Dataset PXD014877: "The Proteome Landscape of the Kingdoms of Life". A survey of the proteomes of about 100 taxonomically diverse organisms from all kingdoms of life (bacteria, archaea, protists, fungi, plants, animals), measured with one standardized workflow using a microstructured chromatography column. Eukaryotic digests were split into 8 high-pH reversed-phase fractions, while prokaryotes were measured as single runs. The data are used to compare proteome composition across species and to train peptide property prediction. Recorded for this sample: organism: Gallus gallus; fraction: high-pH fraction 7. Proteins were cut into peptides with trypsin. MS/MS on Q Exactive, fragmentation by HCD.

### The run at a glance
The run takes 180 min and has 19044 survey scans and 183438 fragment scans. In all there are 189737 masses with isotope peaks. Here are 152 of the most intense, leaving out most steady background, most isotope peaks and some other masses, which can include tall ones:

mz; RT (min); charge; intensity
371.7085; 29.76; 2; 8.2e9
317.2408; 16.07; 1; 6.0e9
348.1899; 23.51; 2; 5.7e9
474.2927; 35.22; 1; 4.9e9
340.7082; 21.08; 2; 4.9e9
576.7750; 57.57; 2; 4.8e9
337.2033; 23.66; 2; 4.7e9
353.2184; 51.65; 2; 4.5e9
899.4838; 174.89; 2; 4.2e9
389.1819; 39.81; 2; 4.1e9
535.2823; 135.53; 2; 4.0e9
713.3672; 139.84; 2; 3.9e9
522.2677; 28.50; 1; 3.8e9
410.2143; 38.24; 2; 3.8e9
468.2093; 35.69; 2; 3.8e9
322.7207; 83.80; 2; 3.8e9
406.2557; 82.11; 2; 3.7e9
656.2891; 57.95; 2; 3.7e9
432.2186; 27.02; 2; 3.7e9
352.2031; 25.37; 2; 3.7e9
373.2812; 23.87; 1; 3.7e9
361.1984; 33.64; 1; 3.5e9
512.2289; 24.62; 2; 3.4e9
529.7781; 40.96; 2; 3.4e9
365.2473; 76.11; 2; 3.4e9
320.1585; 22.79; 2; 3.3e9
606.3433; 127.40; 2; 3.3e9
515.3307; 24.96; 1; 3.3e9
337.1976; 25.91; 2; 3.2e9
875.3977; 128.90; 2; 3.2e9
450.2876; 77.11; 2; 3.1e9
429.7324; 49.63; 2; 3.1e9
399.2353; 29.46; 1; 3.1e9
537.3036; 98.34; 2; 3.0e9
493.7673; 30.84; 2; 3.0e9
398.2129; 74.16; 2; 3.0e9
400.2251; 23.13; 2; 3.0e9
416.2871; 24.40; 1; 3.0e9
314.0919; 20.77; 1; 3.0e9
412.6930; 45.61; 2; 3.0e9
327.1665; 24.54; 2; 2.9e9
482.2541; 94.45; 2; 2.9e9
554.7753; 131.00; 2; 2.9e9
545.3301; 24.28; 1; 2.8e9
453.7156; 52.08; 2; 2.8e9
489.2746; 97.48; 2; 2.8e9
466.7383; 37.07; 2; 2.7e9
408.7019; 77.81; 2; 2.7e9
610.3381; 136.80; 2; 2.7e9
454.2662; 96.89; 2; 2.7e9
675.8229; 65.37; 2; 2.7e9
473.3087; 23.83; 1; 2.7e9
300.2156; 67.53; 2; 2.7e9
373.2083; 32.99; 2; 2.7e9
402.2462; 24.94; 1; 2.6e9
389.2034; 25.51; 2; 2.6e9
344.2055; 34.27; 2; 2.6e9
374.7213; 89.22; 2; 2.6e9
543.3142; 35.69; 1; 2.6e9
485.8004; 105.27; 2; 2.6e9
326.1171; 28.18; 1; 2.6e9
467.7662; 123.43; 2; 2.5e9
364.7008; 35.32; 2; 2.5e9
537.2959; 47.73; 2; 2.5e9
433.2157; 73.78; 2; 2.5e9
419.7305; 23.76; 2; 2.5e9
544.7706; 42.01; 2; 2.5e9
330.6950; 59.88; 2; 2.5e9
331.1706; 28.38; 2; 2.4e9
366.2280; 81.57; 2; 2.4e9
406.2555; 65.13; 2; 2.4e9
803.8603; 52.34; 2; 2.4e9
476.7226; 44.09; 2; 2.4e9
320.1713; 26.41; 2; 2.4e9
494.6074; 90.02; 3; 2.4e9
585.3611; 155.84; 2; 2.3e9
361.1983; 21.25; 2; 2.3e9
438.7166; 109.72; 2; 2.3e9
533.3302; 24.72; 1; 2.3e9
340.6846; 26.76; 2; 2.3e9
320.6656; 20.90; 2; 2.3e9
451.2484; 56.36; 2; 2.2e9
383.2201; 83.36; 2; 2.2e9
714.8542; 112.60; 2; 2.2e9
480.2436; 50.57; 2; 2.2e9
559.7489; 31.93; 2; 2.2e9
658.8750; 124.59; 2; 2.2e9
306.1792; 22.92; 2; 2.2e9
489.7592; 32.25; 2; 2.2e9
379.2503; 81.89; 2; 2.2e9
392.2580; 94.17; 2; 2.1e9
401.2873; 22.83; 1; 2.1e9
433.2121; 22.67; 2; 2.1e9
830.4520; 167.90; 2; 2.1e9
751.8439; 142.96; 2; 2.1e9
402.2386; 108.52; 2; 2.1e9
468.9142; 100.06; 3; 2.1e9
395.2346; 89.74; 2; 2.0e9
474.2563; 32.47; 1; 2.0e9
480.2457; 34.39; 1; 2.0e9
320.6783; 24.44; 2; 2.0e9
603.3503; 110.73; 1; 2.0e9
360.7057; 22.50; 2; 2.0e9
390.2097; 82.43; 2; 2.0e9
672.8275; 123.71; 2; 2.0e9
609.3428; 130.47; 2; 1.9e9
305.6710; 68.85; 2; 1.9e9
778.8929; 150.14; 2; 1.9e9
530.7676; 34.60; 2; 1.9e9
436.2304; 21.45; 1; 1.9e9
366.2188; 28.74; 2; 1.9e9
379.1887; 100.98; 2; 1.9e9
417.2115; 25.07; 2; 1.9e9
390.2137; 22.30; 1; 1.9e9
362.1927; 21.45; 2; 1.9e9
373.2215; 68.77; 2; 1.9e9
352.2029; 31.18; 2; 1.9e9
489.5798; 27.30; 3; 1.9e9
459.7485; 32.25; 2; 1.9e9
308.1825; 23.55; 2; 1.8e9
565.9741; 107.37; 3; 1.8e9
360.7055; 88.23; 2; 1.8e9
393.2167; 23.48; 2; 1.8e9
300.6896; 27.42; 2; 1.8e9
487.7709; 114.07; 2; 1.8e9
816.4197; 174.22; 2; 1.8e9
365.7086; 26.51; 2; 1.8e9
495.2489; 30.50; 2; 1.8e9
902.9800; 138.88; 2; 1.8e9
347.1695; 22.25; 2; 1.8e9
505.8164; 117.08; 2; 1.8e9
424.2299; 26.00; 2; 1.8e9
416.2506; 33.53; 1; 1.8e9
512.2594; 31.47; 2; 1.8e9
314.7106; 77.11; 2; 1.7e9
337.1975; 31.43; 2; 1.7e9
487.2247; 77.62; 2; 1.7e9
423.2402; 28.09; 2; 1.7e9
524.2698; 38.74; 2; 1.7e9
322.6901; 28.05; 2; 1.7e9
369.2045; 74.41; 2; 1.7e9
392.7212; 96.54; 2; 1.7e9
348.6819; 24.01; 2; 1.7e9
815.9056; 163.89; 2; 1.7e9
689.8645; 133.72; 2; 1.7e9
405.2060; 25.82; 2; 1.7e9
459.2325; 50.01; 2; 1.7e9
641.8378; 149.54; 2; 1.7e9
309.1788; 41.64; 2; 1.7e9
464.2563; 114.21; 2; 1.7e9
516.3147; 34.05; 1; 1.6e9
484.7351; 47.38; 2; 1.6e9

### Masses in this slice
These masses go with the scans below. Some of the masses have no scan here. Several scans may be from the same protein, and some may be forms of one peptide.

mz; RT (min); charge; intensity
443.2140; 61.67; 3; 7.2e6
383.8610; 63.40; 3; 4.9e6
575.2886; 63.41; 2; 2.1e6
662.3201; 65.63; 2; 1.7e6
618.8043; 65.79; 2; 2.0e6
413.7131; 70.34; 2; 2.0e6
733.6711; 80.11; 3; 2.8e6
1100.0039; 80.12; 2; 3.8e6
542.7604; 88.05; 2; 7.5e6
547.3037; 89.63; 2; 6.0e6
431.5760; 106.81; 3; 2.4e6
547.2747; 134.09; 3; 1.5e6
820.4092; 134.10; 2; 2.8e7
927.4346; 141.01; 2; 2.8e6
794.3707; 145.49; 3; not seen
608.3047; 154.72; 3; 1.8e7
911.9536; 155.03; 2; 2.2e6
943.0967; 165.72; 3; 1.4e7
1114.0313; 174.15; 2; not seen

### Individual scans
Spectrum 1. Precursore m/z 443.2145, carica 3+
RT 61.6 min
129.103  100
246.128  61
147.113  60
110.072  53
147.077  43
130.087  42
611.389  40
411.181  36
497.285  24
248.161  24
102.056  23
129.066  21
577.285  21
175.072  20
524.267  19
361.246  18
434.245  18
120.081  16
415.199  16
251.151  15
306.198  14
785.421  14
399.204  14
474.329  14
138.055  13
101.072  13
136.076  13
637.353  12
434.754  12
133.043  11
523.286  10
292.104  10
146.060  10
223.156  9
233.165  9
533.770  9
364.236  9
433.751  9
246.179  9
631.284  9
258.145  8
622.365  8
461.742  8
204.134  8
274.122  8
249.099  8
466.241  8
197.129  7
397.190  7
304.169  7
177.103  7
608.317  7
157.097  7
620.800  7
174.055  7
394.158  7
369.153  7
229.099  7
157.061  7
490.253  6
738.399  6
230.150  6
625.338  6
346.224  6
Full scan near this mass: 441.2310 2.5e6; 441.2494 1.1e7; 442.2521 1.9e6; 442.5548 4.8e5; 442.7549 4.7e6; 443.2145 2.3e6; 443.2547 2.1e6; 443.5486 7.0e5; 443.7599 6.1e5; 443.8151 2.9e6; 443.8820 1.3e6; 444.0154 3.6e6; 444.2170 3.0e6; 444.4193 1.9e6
Peak labels: {"y1 +K": 147.113, "y2 +V": 246.179, "y4 +SW(kyn)": 523.286, "y6 +YV": 785.421, "y7++ +H": 461.742, "y8++ +G": 490.253, "y9++ +S": 533.770, "y10++ +S": 577.285, "y11++ +S": 620.800, "b2 +SS": 175.072, "y1-H2O": 129.103, "y1-NH3": 130.087, "b2-H2O": 157.061, "a2": 147.077, "internal SSGH": 369.153, "H immonium": 110.072, "Y immonium": 136.076}
First choice: SSSSGHYVSW(kyn)VK
Assignment confidence: 85%
Other candidates: other 15%
From: Ubiquitin carboxyl-terminal hydrolase (USP14, A0A8V0XRD1)

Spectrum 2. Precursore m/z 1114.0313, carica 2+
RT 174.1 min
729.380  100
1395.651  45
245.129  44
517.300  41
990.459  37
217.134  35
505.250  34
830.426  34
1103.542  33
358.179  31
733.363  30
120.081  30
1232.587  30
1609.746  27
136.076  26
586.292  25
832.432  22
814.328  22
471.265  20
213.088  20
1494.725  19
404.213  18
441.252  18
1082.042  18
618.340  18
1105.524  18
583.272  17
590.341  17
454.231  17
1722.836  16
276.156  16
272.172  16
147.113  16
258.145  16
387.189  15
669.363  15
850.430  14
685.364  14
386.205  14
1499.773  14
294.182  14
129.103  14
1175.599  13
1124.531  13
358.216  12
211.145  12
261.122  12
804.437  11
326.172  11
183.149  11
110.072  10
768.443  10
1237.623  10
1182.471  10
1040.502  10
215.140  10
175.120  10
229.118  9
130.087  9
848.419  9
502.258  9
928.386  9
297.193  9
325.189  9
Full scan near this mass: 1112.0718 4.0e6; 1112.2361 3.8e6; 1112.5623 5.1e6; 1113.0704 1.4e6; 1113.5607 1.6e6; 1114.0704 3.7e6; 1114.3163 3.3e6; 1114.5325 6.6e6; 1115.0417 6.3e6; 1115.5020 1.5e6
Peak labels: {"y1 +K": 147.113, "y2 +E": 276.156, "y3 +Q": 404.213, "y4 +L": 517.300, "y6 +PD": 729.380, "y7 +T": 830.426, "y8 +C(cam)": 990.459, "y9 +L": 1103.542, "y10 +E": 1232.587, "y11 +Y": 1395.651, "y12 +V": 1494.725, "y13 +D": 1609.746, "y14 +L": 1722.836, "y17++ +PLM(ox)": 1040.502, "b2 +FP": 245.129, "b3 +L": 358.216, "b4 +M(ox)": 505.250, "b5 +L": 618.340, "b6 +D": 733.363, "b7 +V": 832.432, "b9 +YE": 1124.531, "b10 +L": 1237.623, "y1-H2O": 129.103, "y1-NH3": 130.087, "y2-H2O": 258.145, "y3-H2O": 386.205, "y3-NH3": 387.189, "b4-CH4SO": 441.252, "b6-CH4SO": 669.363, "a2": 217.134, "a5": 590.341, "a7": 804.437, "prec-CH4SO++": 1082.042, "prec-NH3++": 1105.524, "internal PL-CO": 183.149, "internal PL": 211.145, "internal PD": 213.088, "internal LD": 229.118, "internal PDL": 326.172, "internal PLM(ox)": 358.179, "internal PDLQ": 454.231, "internal PLM(ox)L": 471.265, "internal PDLQE": 583.272, "internal PLM(ox)LD": 586.292, "internal PLM(ox)LDV": 685.364, "F immonium": 120.081, "Y immonium": 136.076}
First choice: FPLM(ox)LDVYELC(cam)TPDLQEK
Assignment confidence: 99%
Other candidates: none close
From: Ubiquitin carboxyl-terminal hydrolase (USP14, A0A8V0XRD1)

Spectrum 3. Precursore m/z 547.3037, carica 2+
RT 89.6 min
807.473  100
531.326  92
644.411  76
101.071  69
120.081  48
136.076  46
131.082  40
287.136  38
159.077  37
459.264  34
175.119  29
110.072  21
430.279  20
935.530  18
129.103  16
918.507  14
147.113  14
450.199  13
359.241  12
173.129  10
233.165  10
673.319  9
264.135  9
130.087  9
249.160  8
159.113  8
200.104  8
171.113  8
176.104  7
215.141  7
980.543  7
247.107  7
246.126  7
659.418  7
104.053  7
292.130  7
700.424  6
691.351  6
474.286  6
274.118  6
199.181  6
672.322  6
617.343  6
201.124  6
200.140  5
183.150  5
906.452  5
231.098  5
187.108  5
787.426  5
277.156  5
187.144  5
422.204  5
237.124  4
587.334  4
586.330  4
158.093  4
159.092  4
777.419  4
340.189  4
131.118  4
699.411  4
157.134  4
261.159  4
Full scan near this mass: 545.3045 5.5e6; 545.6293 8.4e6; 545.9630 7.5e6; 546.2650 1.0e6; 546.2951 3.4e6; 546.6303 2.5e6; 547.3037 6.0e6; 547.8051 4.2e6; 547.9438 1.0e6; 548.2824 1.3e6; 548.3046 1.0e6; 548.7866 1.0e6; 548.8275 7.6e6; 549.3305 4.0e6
Peak labels: {"y1 +R": 175.119, "y3 +AL": 359.241, "y4 +A": 430.279, "y5 +T": 531.326, "y6 +I": 644.411, "y7 +Y": 807.473, "y8 +Q": 935.530, "b2 +SA": 159.077, "b3 +Q": 287.136, "b4 +Y": 450.199, "y1-NH3": 158.093, "y8-NH3": 918.507, "y8-H2O++": 459.264, "a2": 131.082, "a4": 422.204, "internal IT-CO": 187.144, "internal AQ": 200.104, "internal IT": 215.141, "internal YI-CO": 249.160, "internal QY-CO": 264.135, "internal YI": 277.156, "internal QY": 292.130, "Q immonium": 101.071, "Y immonium": 136.076}
First choice: SAQYITAALR
Assignment confidence: 99%
Other candidates: none close
From: Ubiquitin carboxyl-terminal hydrolase (USP14, A0A8V0XRD1)

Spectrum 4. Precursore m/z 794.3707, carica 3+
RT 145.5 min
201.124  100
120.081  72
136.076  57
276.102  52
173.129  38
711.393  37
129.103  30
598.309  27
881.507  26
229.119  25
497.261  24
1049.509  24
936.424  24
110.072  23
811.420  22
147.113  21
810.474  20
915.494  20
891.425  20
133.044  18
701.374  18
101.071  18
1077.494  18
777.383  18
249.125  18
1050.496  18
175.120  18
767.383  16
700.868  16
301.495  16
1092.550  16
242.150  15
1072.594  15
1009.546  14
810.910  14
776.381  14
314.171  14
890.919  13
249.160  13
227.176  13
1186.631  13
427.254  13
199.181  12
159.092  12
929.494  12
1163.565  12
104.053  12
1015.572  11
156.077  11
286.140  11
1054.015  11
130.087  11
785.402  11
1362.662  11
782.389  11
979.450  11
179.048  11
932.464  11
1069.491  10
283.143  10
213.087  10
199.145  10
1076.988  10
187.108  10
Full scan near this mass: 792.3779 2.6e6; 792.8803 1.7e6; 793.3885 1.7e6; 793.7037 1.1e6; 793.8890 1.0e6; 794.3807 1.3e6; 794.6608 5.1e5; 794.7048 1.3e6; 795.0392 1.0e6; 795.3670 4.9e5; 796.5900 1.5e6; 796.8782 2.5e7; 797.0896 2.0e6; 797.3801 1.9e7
Peak labels: {"y1 +R": 175.120, "y4 +HQG": 497.261, "y5 +T": 598.309, "y6 +L": 711.393, "y7 +V": 810.474, "y8 +A": 881.507, "y9 +Q": 1009.546, "y12++ +YDL": 700.868, "y13++ +Y": 782.389, "y14++ +G": 810.910, "y15++ +C(cam)": 890.919, "y19++": 1076.988, "b2 +DI": 229.119, "b3 +G": 286.140, "a2": 201.124, "Q immonium": 101.071, "H immonium": 110.072, "C(cam) immonium": 133.044, "Y immonium": 136.076, "y12++ isotope": 701.374, "y15++ isotope": 891.425, "y19++ isotope": 1077.494}
First choice: DIGSNNC(cam)GYYDLQAVLTHQGR
Assignment confidence: 99%
Other candidates: none close
From: Ubiquitin carboxyl-terminal hydrolase (USP14, A0A8V0XRD1)

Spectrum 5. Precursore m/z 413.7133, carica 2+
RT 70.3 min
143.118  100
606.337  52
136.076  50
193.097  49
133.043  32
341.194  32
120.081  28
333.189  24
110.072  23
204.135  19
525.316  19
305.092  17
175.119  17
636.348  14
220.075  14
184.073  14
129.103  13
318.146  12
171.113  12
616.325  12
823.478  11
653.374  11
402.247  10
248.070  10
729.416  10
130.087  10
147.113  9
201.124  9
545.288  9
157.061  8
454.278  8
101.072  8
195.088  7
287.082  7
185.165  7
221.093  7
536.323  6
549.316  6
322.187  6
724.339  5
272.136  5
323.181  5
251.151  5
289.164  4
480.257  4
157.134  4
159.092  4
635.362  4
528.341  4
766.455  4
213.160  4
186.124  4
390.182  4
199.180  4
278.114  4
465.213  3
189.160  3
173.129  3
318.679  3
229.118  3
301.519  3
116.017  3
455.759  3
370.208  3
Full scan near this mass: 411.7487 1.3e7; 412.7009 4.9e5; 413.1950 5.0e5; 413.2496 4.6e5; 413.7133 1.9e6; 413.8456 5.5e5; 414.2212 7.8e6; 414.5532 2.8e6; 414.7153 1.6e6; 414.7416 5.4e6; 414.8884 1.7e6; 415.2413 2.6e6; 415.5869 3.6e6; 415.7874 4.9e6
Peak labels: {"y1 +R": 175.119, "y2 +N": 289.164, "y3 +L": 402.247, "y4 +F": 549.316, "y5 +G": 606.337, "b2 +YG": 221.093, "b3 +G": 278.114, "y2-NH3": 272.136, "a2": 193.097, "F immonium": 120.081, "Y immonium": 136.076}
First choice: YGGFLNR
Assignment confidence: 80%
Other candidates: other 20%
From: 4-hydroxy-7-methoxy-3-oxo-3,4-dihydro-2H-1,4-benzoxazin-2-yl glucoside beta-D-glucosidase 1a, chloroplastic (GLU1A, Q1XIR9, Triticum aestivum) (or a close relative), if the peptide is right
Probable second peptide in the scan: GIC(cam)SGLQAIHGK/3 at m/z 414.22, with y1 147.113, b2 171.113, y2 204.135, y3 341.194, y4 454.278, y5 525.316, y6 653.374, y7 766.455, y8 823.478

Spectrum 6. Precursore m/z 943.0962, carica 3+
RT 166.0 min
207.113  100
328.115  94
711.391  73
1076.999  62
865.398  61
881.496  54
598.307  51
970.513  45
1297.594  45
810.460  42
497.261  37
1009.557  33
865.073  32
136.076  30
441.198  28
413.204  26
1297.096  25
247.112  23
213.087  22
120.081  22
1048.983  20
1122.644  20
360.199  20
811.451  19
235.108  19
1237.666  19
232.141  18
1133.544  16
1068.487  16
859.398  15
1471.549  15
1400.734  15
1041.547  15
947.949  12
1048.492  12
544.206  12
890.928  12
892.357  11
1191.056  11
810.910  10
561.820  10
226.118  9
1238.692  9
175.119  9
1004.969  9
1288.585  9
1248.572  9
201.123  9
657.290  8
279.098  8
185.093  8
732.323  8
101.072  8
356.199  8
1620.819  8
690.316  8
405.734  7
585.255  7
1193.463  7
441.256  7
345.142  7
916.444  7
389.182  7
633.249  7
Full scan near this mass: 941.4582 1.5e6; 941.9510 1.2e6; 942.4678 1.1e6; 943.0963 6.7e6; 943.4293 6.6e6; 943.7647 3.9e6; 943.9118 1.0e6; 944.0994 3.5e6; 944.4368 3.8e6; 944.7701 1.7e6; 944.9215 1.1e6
Relative to scan 4, the neutral mass is about 446.18 Da heavier. The peaks in common include that scan's y5, y6, y7, y8, y9, y14++, y15++ and y19++. Moved by the same mass: scan 4's b3 to 732.323 (b7 here).
Peak labels: {"y1 +R": 175.119, "y2 +G": 232.141, "y3 +Q": 360.199, "y4 +H": 497.261, "y5 +T": 598.307, "y6 +L": 711.391, "y6++": 356.199, "y7 +V": 810.460, "y7++": 405.734, "y8 +A": 881.496, "y8++": 441.256, "y9 +Q": 1009.557, "y10 +L": 1122.644, "y10++": 561.820, "y11 +D": 1237.666, "y12 +Y": 1400.734, "y14 +GY": 1620.819, "y14++": 810.910, "y15++ +C(cam)": 890.928, "y16++ +N": 947.949, "y17++ +N": 1004.969, "y18++ +S": 1048.492, "y19++ +G": 1076.999, "y20++ +I": 1133.544, "y21++ +D": 1191.056, "y22++ +D": 1248.572, "y23++ +P": 1297.096, "b2 +SF": 235.108, "b7": 732.323, "y19-NH3++": 1068.487, "y23-NH3++": 1288.585, "b5-H2O": 544.206, "b6-H2O": 657.290, "a2": 207.113, "internal PD-CO": 185.093, "internal PD": 213.087, "internal YD": 279.098, "internal PDD": 328.115, "internal PDDI": 441.198, "internal PDDIGS": 585.255, "Q immonium": 101.072, "F immonium": 120.081, "Y immonium": 136.076, "y23++ isotope": 1297.594}
First choice: SFPDDIGSNNC(cam)GYYDLQAVLTHQGR
Assignment confidence: 99%
Other candidates: none close
From: Ubiquitin carboxyl-terminal hydrolase (USP14, A0A8V0XRD1)

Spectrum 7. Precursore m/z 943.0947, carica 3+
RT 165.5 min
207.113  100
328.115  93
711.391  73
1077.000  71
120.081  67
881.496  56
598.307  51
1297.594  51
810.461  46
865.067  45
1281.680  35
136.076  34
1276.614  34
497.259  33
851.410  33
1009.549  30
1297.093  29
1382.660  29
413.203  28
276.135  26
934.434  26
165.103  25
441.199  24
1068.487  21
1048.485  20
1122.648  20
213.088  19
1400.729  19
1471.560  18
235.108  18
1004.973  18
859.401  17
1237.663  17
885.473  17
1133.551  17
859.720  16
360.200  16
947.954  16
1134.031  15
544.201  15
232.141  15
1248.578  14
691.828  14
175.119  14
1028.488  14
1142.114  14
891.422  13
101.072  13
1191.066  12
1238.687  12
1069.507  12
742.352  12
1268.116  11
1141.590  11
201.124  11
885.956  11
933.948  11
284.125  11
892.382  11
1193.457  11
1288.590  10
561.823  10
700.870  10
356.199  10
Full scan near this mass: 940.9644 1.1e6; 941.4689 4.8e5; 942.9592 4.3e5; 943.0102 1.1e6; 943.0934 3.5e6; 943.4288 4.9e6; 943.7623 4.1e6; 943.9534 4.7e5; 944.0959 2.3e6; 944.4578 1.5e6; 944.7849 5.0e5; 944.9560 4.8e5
Same precursor as scan 6. Shared peaks include that scan's y12, y16++, y17++, y18++, y19++, y20++, y22++ and y23++.
Peak labels: {"y1 +R": 175.119, "y2 +G": 232.141, "y3 +Q": 360.200, "y4 +H": 497.259, "y5 +T": 598.307, "y6 +L": 711.391, "y6++": 356.199, "y7 +V": 810.461, "y8 +A": 881.496, "y9 +Q": 1009.549, "y10 +L": 1122.648, "y10++": 561.823, "y11 +D": 1237.663, "y12 +Y": 1400.729, "y12++": 700.870, "y16++": 947.954, "y17++ +N": 1004.973, "y18++ +S": 1048.485, "y19++ +G": 1077.000, "y20++ +I": 1133.551, "y22++ +DD": 1248.578, "y23++ +P": 1297.093, "y23+++": 865.067, "b2 +SF": 235.108, "y19-NH3++": 1068.487, "y23-NH3++": 1288.590, "b5-H2O": 544.201, "a2": 207.113, "internal PD": 213.088, "internal PDD": 328.115, "internal PDDI": 441.199, "Q immonium": 101.072, "F immonium": 120.081, "Y immonium": 136.076, "y23++ isotope": 1297.594}
First choice: SFPDDIGSNNC(cam)GYYDLQAVLTHQGR
Assignment confidence: 99%
Other candidates: none close
From: Ubiquitin carboxyl-terminal hydrolase (USP14, A0A8V0XRD1)

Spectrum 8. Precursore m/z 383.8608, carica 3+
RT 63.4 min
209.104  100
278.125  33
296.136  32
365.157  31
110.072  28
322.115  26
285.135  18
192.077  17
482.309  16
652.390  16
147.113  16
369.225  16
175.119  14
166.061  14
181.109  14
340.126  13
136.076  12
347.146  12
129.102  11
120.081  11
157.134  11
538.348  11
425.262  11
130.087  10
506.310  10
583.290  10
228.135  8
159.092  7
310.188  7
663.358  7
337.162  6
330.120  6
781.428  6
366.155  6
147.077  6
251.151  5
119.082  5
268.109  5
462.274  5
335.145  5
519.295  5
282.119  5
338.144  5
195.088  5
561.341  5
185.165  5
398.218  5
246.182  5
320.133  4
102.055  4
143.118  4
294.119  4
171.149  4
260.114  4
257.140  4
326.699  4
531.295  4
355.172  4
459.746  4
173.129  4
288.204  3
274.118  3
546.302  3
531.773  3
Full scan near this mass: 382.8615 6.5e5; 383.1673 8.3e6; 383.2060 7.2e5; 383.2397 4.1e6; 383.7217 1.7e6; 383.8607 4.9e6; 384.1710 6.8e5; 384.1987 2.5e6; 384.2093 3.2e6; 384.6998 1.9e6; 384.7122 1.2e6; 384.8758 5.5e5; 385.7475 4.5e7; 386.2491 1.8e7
Against scan 1, the neutral mass is about 178.06 Da lighter. The peaks in common include that scan's y1 and y2. Moved by the same mass, divided by the ion's charge: that scan's y11++ to 531.773 (y9++ here).
Peak labels: {"y1 +K": 147.113, "y2 +V": 246.182, "y4 +SW": 519.295, "y6 +YV": 781.428, "y7++ +H": 459.746, "y9++ +SG": 531.773, "y1-H2O": 129.102, "y1-NH3": 130.087, "a2": 147.077, "H immonium": 110.072, "Y immonium": 136.076, "W immonium": 159.092}
First choice: SSGHYVSWVK
Assignment confidence: 90%
Other candidates: none close
From: Ubiquitin carboxyl-terminal hydrolase (USP14, A0A8V0XRD1)

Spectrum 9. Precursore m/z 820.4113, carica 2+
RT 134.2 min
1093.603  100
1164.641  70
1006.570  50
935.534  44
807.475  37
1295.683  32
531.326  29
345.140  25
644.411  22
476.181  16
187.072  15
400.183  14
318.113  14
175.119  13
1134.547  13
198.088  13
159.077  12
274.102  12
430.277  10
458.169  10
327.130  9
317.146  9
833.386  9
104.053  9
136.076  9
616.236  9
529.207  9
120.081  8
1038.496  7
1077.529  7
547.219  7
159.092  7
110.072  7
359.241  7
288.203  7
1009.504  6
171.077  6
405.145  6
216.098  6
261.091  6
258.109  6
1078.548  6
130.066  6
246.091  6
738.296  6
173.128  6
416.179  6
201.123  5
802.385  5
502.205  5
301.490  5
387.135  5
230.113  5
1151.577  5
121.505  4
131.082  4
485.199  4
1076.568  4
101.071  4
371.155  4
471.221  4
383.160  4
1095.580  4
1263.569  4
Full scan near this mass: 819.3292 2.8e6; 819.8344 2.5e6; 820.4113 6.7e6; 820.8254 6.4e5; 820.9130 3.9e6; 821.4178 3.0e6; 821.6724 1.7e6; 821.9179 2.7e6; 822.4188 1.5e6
Against scan 3, the neutral mass is about 546.22 Da heavier. Shared peaks include that scan's y1, y3, y4, y5, y6, y7 and y8.
Peak labels: {"y1 +R": 175.119, "y2 +L": 288.203, "y3 +A": 359.241, "y4 +A": 430.277, "y5 +T": 531.326, "y6 +I": 644.411, "y7 +Y": 807.475, "y8 +Q": 935.534, "y9 +A": 1006.570, "y10 +S": 1093.603, "y11 +A": 1164.641, "y12 +M": 1295.683, "b2 +AS": 159.077, "b3 +G": 216.098, "b4 +E": 345.140, "b5 +M": 476.181, "b6 +A": 547.219, "y10-NH3": 1076.568, "b3-H2O": 198.088, "b4-H2O": 327.130, "b5-H2O": 458.169, "b6-H2O": 529.207, "b7-H2O": 616.236, "b13-H2O": 1263.569, "a2": 131.082, "a4": 317.146, "internal GE": 187.072, "internal ASA": 230.113, "internal EM": 261.091, "internal SGE": 274.102, "internal GEM": 318.113, "internal SGEM": 405.145, "Q immonium": 101.071, "M immonium": 104.053, "Y immonium": 136.076}
First choice: ASGEMASAQYITAALR
Assignment confidence: 99%
Other candidates: none close
From: Ubiquitin carboxyl-terminal hydrolase (USP14, A0A8V0XRD1)

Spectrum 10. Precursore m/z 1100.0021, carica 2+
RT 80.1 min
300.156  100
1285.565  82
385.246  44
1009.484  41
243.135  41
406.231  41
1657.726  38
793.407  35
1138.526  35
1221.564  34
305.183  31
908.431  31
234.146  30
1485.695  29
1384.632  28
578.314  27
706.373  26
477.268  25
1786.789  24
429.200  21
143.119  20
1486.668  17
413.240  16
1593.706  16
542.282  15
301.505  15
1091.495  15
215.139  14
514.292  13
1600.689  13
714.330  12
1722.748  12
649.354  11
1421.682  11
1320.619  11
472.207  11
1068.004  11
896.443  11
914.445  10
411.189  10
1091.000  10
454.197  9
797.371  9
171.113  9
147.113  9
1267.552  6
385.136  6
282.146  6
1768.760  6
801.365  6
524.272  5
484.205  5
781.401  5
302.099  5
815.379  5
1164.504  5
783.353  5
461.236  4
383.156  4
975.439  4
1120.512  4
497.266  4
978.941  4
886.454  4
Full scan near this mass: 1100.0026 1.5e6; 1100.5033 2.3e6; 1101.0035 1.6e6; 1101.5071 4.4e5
Peak labels: {"y1 +K": 147.113, "y2 +S": 234.146, "y3 +A": 305.183, "y4 +T": 406.231, "y5 +A": 477.268, "y6 +T": 578.314, "y7 +A": 649.354, "y8 +G": 706.373, "y9 +S": 793.407, "y10 +D": 908.431, "y11 +T": 1009.484, "y12 +E": 1138.526, "y13 +M(ox)": 1285.565, "y14 +V": 1384.632, "y17 +GDT": 1657.726, "y20++ +GIE": 978.941, "b2 +LE": 243.135, "b3 +G": 300.156, "b4 +I": 413.240, "b5 +E": 542.282, "b7 +GD": 714.330, "b8 +T": 815.379, "b9 +V": 914.445, "b17": 1722.748, "y12-H2O": 1120.512, "y13-CH4SO": 1221.564, "y13-H2O": 1267.552, "y15-CH4SO": 1421.682, "y18-H2O": 1768.760, "b3-H2O": 282.146, "b5-H2O": 524.272, "b8-H2O": 797.371, "b9-H2O": 896.443, "b15-CH4SO": 1486.668, "a2": 215.139, "a4": 385.246, "a5": 514.292, "a9": 886.454, "prec-CH4SO++": 1068.004, "prec-H2O++": 1091.000, "prec-NH3++": 1091.495, "internal GI-CO": 143.119, "internal GI": 171.113, "internal EGD": 302.099, "internal EGIE": 429.200}
First choice: LEGIEGDTVM(ox)ETDSGATATASK
Assignment confidence: 99%
Other candidates: none close
From: Ubiquitin carboxyl-terminal hydrolase (USP14, A0A8V0XRD1)

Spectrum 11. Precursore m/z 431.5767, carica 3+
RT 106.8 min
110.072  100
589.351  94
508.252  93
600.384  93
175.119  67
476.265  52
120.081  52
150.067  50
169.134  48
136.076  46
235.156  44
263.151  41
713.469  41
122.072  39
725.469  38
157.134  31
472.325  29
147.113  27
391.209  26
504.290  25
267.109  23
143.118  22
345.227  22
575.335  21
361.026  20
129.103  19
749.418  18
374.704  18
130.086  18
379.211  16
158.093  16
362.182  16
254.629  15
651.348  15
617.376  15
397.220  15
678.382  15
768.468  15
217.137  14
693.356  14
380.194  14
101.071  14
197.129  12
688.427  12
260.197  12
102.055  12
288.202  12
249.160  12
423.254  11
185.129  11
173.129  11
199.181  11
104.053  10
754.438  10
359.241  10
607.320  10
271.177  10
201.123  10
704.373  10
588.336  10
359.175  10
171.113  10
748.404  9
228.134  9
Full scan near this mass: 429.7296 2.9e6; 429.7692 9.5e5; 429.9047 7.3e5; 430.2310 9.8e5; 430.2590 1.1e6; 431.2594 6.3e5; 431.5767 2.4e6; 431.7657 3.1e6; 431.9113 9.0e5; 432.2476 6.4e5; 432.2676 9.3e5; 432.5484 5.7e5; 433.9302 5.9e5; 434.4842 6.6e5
Peak labels: {"y1 +R": 175.119, "y2 +I": 288.202, "y3 +G": 345.227, "y4 +M": 476.265, "y5 +I": 589.351, "b2 +HE": 267.109, "b3 +L": 380.194, "b4 +Q": 508.252, "b4++": 254.629, "b6 +PV": 704.373, "y1-NH3": 158.093, "y2-NH3": 271.177, "b3-H2O": 362.182, "Q immonium": 101.071, "E immonium": 102.055, "M immonium": 104.053, "H immonium": 110.072}
First choice: HELQPVIMGIR
Assignment confidence: 99%
Other candidates: none close
From: Interleukin-1 (IL-1RN, H2A074)

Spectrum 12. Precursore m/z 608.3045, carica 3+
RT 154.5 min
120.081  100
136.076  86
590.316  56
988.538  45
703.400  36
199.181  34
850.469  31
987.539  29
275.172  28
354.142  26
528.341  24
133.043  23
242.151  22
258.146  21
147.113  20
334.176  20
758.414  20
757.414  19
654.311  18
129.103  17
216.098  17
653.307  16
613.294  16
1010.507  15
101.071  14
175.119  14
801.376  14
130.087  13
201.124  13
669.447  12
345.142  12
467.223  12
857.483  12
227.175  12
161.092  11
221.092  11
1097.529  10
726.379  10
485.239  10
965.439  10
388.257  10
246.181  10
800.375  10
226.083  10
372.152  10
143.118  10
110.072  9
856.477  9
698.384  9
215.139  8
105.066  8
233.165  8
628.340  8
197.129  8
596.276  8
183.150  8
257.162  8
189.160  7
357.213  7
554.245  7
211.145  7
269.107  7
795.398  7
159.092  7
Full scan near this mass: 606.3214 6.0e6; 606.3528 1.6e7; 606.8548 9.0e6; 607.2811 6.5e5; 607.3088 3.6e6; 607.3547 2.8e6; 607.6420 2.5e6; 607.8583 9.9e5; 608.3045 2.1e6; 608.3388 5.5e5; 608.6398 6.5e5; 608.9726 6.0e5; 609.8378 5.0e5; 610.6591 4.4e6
Peak labels: {"y1 +K": 147.113, "y2 +V": 246.181, "y5 +SQE": 590.316, "y6 +I": 703.400, "y7 +F": 850.469, "y8 +C(cam)": 1010.507, "y9 +S": 1097.529, "b3 +ENQ": 372.152, "b4 +L": 485.239, "b5 +Q": 613.294, "b6 +L": 726.379, "y1-H2O": 129.103, "y1-NH3": 130.087, "y3-H2O": 357.213, "b2-H2O": 226.083, "b3-H2O": 354.142, "b4-H2O": 467.223, "b7-H2O": 795.398, "a2": 216.098, "a6": 698.384, "internal SQE": 345.142, "Q immonium": 101.071, "F immonium": 120.081, "C(cam) immonium": 133.043}
First choice: ENQLQLSC(cam)FISQEVK
Assignment confidence: 99%
Other candidates: none close
From: Ubiquitin carboxyl-terminal hydrolase (USP14, A0A8V0XRD1)

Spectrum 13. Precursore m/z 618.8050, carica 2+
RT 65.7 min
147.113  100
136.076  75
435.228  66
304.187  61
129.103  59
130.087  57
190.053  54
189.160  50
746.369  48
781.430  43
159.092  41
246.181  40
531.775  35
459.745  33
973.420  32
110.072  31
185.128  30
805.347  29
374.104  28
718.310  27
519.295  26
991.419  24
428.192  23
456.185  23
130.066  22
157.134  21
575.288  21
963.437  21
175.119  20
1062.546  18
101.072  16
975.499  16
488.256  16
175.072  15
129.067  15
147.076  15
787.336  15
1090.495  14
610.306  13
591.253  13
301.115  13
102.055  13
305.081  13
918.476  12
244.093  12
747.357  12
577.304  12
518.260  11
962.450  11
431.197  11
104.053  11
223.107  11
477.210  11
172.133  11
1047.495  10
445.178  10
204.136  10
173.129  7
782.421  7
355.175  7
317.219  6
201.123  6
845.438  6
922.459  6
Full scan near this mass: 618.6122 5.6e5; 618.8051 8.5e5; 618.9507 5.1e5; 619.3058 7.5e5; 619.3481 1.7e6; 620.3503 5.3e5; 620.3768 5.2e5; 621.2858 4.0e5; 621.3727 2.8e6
Compared with scan 8, the neutral mass is about 87.03 Da heavier. Shared peaks include scan 8's y1, y2, y4, y6, y7++ and y9++.
Peak labels: {"y1 +K": 147.113, "y2 +V": 246.181, "y4 +SW": 519.295, "y6 +YV": 781.430, "y7 +H": 918.476, "y7++": 459.745, "y8 +G": 975.499, "y8++": 488.256, "y9 +S": 1062.546, "y9++": 531.775, "y10++ +S": 575.288, "b2 +SS": 175.072, "b5 +SGH": 456.185, "b7 +YV": 718.310, "b8 +S": 805.347, "b9 +W": 991.419, "b10 +V": 1090.495, "y1-H2O": 129.103, "y1-NH3": 130.087, "b3-H2O": 244.093, "b4-H2O": 301.115, "b8-H2O": 787.336, "b9-H2O": 973.420, "a2": 147.076, "a5": 428.192, "a9": 963.437, "H immonium": 110.072, "Y immonium": 136.076, "W immonium": 159.092}
First choice: SSSGHYVSWVK
Assignment confidence: 99%
Other candidates: none close
From: Ubiquitin carboxyl-terminal hydrolase (USP14, A0A8V0XRD1)

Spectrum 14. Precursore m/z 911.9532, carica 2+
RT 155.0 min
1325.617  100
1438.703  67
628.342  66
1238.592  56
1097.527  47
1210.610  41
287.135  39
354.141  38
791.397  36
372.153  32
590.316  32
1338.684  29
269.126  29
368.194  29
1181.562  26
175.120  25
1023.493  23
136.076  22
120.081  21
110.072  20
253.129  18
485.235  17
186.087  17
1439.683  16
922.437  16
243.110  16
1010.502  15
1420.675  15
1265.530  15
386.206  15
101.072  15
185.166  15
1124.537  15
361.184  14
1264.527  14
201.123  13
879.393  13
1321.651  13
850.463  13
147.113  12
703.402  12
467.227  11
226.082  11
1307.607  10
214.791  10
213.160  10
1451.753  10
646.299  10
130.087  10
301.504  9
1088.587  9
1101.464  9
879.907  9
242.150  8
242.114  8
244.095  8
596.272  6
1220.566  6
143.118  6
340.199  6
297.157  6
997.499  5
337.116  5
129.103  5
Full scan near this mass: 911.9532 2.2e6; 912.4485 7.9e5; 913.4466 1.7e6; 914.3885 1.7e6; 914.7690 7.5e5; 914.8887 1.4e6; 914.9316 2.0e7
Same neutral mass as scan 12, in a different charge state and at about the same time. Shared peaks include that scan's b3, b4, y1, y5, y6, y7, y8 and y9.
Peak labels: {"y1 +K": 147.113, "y5": 590.316, "y6 +I": 703.402, "y7 +F": 850.463, "y8 +C(cam)": 1010.502, "y9 +S": 1097.527, "y10 +L": 1210.610, "y11 +Q": 1338.684, "y12 +L": 1451.753, "b2 +EN": 244.095, "b3 +Q": 372.153, "b4 +L": 485.235, "y1-H2O": 129.103, "y1-NH3": 130.087, "y11-NH3": 1321.651, "b2-H2O": 226.082, "b3-H2O": 354.141, "b4-H2O": 467.227, "b5-NH3": 596.272, "Q immonium": 101.072, "F immonium": 120.081}
First choice: ENQLQLSC(cam)FISQEVK
Assignment confidence: 99%
Other candidates: none close
From: Ubiquitin carboxyl-terminal hydrolase (USP14, A0A8V0XRD1)

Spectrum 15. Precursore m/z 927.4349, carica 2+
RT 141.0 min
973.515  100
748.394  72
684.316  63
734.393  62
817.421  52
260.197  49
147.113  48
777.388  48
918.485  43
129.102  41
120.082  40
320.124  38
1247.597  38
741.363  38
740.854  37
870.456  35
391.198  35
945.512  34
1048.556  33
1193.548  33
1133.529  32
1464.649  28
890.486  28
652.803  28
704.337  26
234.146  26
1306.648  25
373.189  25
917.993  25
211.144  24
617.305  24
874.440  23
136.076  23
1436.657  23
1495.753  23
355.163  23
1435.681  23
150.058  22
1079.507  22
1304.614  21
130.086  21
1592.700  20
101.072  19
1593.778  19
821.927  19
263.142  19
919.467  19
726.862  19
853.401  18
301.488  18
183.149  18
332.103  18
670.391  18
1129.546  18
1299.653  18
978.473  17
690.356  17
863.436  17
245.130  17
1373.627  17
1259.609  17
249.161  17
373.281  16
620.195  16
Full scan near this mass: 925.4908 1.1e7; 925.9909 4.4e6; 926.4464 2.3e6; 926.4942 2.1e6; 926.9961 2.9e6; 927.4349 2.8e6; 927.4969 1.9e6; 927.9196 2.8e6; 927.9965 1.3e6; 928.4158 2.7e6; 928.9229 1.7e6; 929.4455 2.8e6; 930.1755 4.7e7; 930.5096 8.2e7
Peak labels: {"y1 +K": 147.113, "y6": 734.393, "y7 +E": 863.436, "y8 +D": 978.473, "y9 +T": 1079.507, "y10 +N": 1193.548, "y11 +L": 1306.648, "y12 +E": 1435.681, "b3 +FDG": 320.124, "y1-H2O": 129.102, "y1-NH3": 130.086, "y6-CH4SO": 670.391, "F immonium": 120.082}
First choice: FDGVELNTDEPPM(ox)VFK
Assignment confidence: 99%
Other candidates: none close
From: Ubiquitin carboxyl-terminal hydrolase (USP14, A0A8V0XRD1)
Probable second peptide in the scan: LPFPVNHGTSSDDLLLK/2 at m/z 926.99, with b2 211.144, y2 260.197, y3 373.281, y8 890.486, y10 1048.556, y12 1299.653

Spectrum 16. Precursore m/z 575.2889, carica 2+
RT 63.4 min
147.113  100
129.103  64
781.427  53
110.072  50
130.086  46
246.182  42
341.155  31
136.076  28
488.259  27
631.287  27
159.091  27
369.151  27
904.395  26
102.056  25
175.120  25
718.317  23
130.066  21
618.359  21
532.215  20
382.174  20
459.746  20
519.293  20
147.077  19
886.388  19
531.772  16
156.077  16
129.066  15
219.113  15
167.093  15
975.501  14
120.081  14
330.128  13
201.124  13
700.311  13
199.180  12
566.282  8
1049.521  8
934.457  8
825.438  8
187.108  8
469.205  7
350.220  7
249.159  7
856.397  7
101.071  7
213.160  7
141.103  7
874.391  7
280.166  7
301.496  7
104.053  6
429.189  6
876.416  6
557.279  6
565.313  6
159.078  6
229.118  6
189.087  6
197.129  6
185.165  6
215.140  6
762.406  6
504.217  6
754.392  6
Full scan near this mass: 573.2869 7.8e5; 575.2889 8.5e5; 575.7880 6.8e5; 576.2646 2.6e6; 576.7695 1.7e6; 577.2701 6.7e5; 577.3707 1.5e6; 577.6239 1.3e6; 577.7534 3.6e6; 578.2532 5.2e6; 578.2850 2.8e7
Same neutral mass as scan 8, in a different charge state and at about the same time. Recurring here: scan 8's y1, y2, y4, y6, y7++ and y9++.
Peak labels: {"y1 +K": 147.113, "y2 +V": 246.182, "y4 +SW": 519.293, "y5 +V": 618.359, "y6 +Y": 781.427, "y7++ +H": 459.746, "y8 +G": 975.501, "y8++": 488.259, "y9++ +S": 531.772, "b4": 369.151, "b5 +Y": 532.215, "b6 +V": 631.287, "b7 +S": 718.317, "b8 +W": 904.395, "y1-H2O": 129.103, "y1-NH3": 130.086, "b7-H2O": 700.311, "b8-H2O": 886.388, "a2": 147.077, "a4": 341.155, "a5": 504.217, "prec-H2O++": 566.282, "internal VS": 187.108, "H immonium": 110.072, "Y immonium": 136.076, "W immonium": 159.091}
First choice: SSGHYVSWVK
Assignment confidence: 99%
Other candidates: none close
From: Ubiquitin carboxyl-terminal hydrolase (USP14, A0A8V0XRD1)

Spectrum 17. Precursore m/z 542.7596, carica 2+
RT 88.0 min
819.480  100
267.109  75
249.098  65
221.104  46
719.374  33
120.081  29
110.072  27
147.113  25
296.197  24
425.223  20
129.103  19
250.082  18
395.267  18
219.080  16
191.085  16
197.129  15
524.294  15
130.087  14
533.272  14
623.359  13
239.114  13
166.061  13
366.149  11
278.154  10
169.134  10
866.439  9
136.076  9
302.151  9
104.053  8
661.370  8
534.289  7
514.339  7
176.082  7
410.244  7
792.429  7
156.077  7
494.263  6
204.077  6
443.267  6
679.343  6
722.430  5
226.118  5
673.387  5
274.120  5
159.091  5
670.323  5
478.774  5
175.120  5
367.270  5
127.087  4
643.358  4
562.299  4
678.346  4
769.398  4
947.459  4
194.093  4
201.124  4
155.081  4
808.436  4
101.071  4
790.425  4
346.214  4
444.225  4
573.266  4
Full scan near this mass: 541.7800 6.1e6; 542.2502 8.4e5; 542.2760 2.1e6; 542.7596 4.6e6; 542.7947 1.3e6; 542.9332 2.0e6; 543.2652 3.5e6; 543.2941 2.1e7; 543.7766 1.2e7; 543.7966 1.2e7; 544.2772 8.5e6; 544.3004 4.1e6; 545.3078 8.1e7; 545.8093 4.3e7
Peak labels: {"y1 +K": 147.113, "y4 +FAE": 494.263, "y6 +PQ": 719.374, "y7 +F": 866.439, "b2 +M(ox)A": 219.080, "b3 +F": 366.149, "y1-H2O": 129.103, "y1-NH3": 130.087, "b2-CH4SO": 155.081, "b3-CH4SO": 302.151, "a2": 191.085, "Q immonium": 101.071, "M immonium": 104.053, "F immonium": 120.081}
First choice: M(ox)AFPQFAEK
Assignment confidence: 98%
Other candidates: none close
From: Ubiquitin carboxyl-terminal hydrolase (USP14, A0A8V0XRD1)

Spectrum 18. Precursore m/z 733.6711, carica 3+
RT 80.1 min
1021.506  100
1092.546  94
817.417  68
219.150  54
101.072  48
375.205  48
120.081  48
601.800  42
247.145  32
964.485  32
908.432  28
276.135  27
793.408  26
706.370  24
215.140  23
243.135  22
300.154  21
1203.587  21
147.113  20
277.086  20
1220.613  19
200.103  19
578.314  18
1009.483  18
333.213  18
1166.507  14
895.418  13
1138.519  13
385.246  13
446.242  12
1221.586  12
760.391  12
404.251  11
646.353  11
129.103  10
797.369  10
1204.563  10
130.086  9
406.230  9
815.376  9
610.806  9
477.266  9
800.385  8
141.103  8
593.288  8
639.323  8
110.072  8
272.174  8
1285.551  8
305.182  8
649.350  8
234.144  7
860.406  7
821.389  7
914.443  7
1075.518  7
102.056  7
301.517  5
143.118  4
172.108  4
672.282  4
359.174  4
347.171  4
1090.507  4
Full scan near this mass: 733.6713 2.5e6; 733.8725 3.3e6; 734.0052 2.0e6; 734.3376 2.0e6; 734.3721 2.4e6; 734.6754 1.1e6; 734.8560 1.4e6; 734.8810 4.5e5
Same neutral mass as scan 10, at another charge and at about the same time. Recurring here: that scan's y6, y7, y8, y9, y10, y11, y12 and y13.
Peak labels: {"y1 +K": 147.113, "y2 +S": 234.144, "y3 +A": 305.182, "y4 +T": 406.230, "y5 +A": 477.266, "y6 +T": 578.314, "y7 +A": 649.350, "y8 +G": 706.370, "y9 +S": 793.408, "y10 +D": 908.432, "y11 +T": 1009.483, "y12 +E": 1138.519, "y13 +M(ox)": 1285.551, "b2 +LE": 243.135, "b3 +G": 300.154, "b8": 815.376, "b9 +V": 914.443, "y1-H2O": 129.103, "y1-NH3": 130.086, "b8-H2O": 797.369, "a2": 215.140, "E immonium": 102.056}
First choice: LEGIEGDTVM(ox)ETDSGATATASK
Assignment confidence: 99%
Other candidates: none close
From: Ubiquitin carboxyl-terminal hydrolase (USP14, A0A8V0XRD1)
Probable second peptide in the scan: VFQAGFGNNQASVK/2 at m/z 733.87, with b2 247.145, y3 333.213, y4 404.251, b4 446.242, y6 646.353, y7 760.391, y8 817.417, b8 821.389, y9 964.485, y10 1021.506, y11 1092.546

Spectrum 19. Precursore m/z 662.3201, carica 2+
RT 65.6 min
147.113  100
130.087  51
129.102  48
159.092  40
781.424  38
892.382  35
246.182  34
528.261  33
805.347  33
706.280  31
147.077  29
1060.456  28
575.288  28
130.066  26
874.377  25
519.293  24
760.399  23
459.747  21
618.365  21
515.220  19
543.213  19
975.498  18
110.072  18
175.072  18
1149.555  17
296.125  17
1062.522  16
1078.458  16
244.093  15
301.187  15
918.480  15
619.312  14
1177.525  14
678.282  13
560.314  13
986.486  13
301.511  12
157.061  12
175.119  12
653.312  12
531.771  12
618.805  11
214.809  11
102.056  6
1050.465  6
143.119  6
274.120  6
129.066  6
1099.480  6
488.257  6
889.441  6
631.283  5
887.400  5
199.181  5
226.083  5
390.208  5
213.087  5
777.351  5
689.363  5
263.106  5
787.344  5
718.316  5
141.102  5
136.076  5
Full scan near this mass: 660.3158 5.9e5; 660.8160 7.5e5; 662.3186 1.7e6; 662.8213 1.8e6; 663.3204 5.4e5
Compared with scan 1, this peptide measures about 4.00 Da lighter. The peaks in common include that scan's b2, y1 and y2. Shifted by that mass, divided by the ion's charge: that scan's y4 to 519.293, y6 to 781.424, y7++ to 459.747, y8++ to 488.257, y9++ to 531.771.
Peak labels: {"y1 +K": 147.113, "y2 +V": 246.182, "y4 +SW": 519.293, "y5 +V": 618.365, "y6 +Y": 781.424, "y7 +H": 918.480, "y7++": 459.747, "y8 +G": 975.498, "y8++": 488.257, "y9++ +S": 531.771, "y10 +S": 1149.555, "y10++": 575.288, "y11++ +S": 618.805, "b2 +SS": 175.072, "b6": 543.213, "b7 +Y": 706.280, "b8 +V": 805.347, "b9 +S": 892.382, "b10 +W": 1078.458, "b11 +V": 1177.525, "y1-H2O": 129.102, "y1-NH3": 130.087, "b2-H2O": 157.061, "b3-H2O": 244.093, "b6-H2O++": 263.106, "b8-H2O": 787.344, "b9-H2O": 874.377, "b10-H2O": 1060.456, "a2": 147.077, "a6": 515.220, "a7": 678.282, "a8": 777.351, "a10": 1050.465, "prec-H2O++": 653.312, "internal SW": 274.120, "H immonium": 110.072, "Y immonium": 136.076, "W immonium": 159.092, "y11++ isotope": 619.312}
First choice: SSSSGHYVSWVK
Assignment confidence: 99%
Other candidates: none close
From: Ubiquitin carboxyl-terminal hydrolase (USP14, A0A8V0XRD1)

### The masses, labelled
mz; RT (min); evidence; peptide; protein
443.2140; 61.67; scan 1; SSSSGHYVSW(kyn)VK; USP14
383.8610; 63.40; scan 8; SSGHYVSWVK; USP14
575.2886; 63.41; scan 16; SSGHYVSWVK; USP14
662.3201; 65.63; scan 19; SSSSGHYVSWVK; USP14
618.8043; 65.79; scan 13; SSSGHYVSWVK; USP14
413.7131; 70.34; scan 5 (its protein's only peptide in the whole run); YGGFLNR (uncertain); GLU1A (or a close relative), if the peptide is right (rests on one peptide)
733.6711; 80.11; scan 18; LEGIEGDTVM(ox)ETDSGATATASK; USP14
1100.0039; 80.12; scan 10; LEGIEGDTVM(ox)ETDSGATATASK; USP14
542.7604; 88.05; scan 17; M(ox)AFPQFAEK; USP14
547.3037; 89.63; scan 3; SAQYITAALR; USP14
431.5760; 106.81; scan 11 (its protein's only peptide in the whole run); HELQPVIMGIR; IL-1RN (rests on one peptide)
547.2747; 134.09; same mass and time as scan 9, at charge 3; ASGEMASAQYITAALR; USP14
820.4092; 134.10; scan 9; ASGEMASAQYITAALR; USP14
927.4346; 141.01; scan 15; FDGVELNTDEPPM(ox)VFK; USP14
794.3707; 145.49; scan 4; DIGSNNC(cam)GYYDLQAVLTHQGR; USP14
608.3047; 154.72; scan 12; ENQLQLSC(cam)FISQEVK; USP14
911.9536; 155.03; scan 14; ENQLQLSC(cam)FISQEVK; USP14
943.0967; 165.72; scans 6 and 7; SFPDDIGSNNC(cam)GYYDLQAVLTHQGR; USP14
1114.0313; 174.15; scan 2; FPLM(ox)LDVYELC(cam)TPDLQEK; USP14

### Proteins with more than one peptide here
- Scans 1, 2, 3, 4, 6, 7, 8, 9, 10, 12, 13, 14, 15, 16, 17, 18 and 19: 12 peptides of Ubiquitin carboxyl-terminal hydrolase (USP14, A0A8V0XRD1). These scans cover residues 58-73, 185-200, 224-232, 258-279, 311-325, 390-407 and 446-482 of its 535 residues.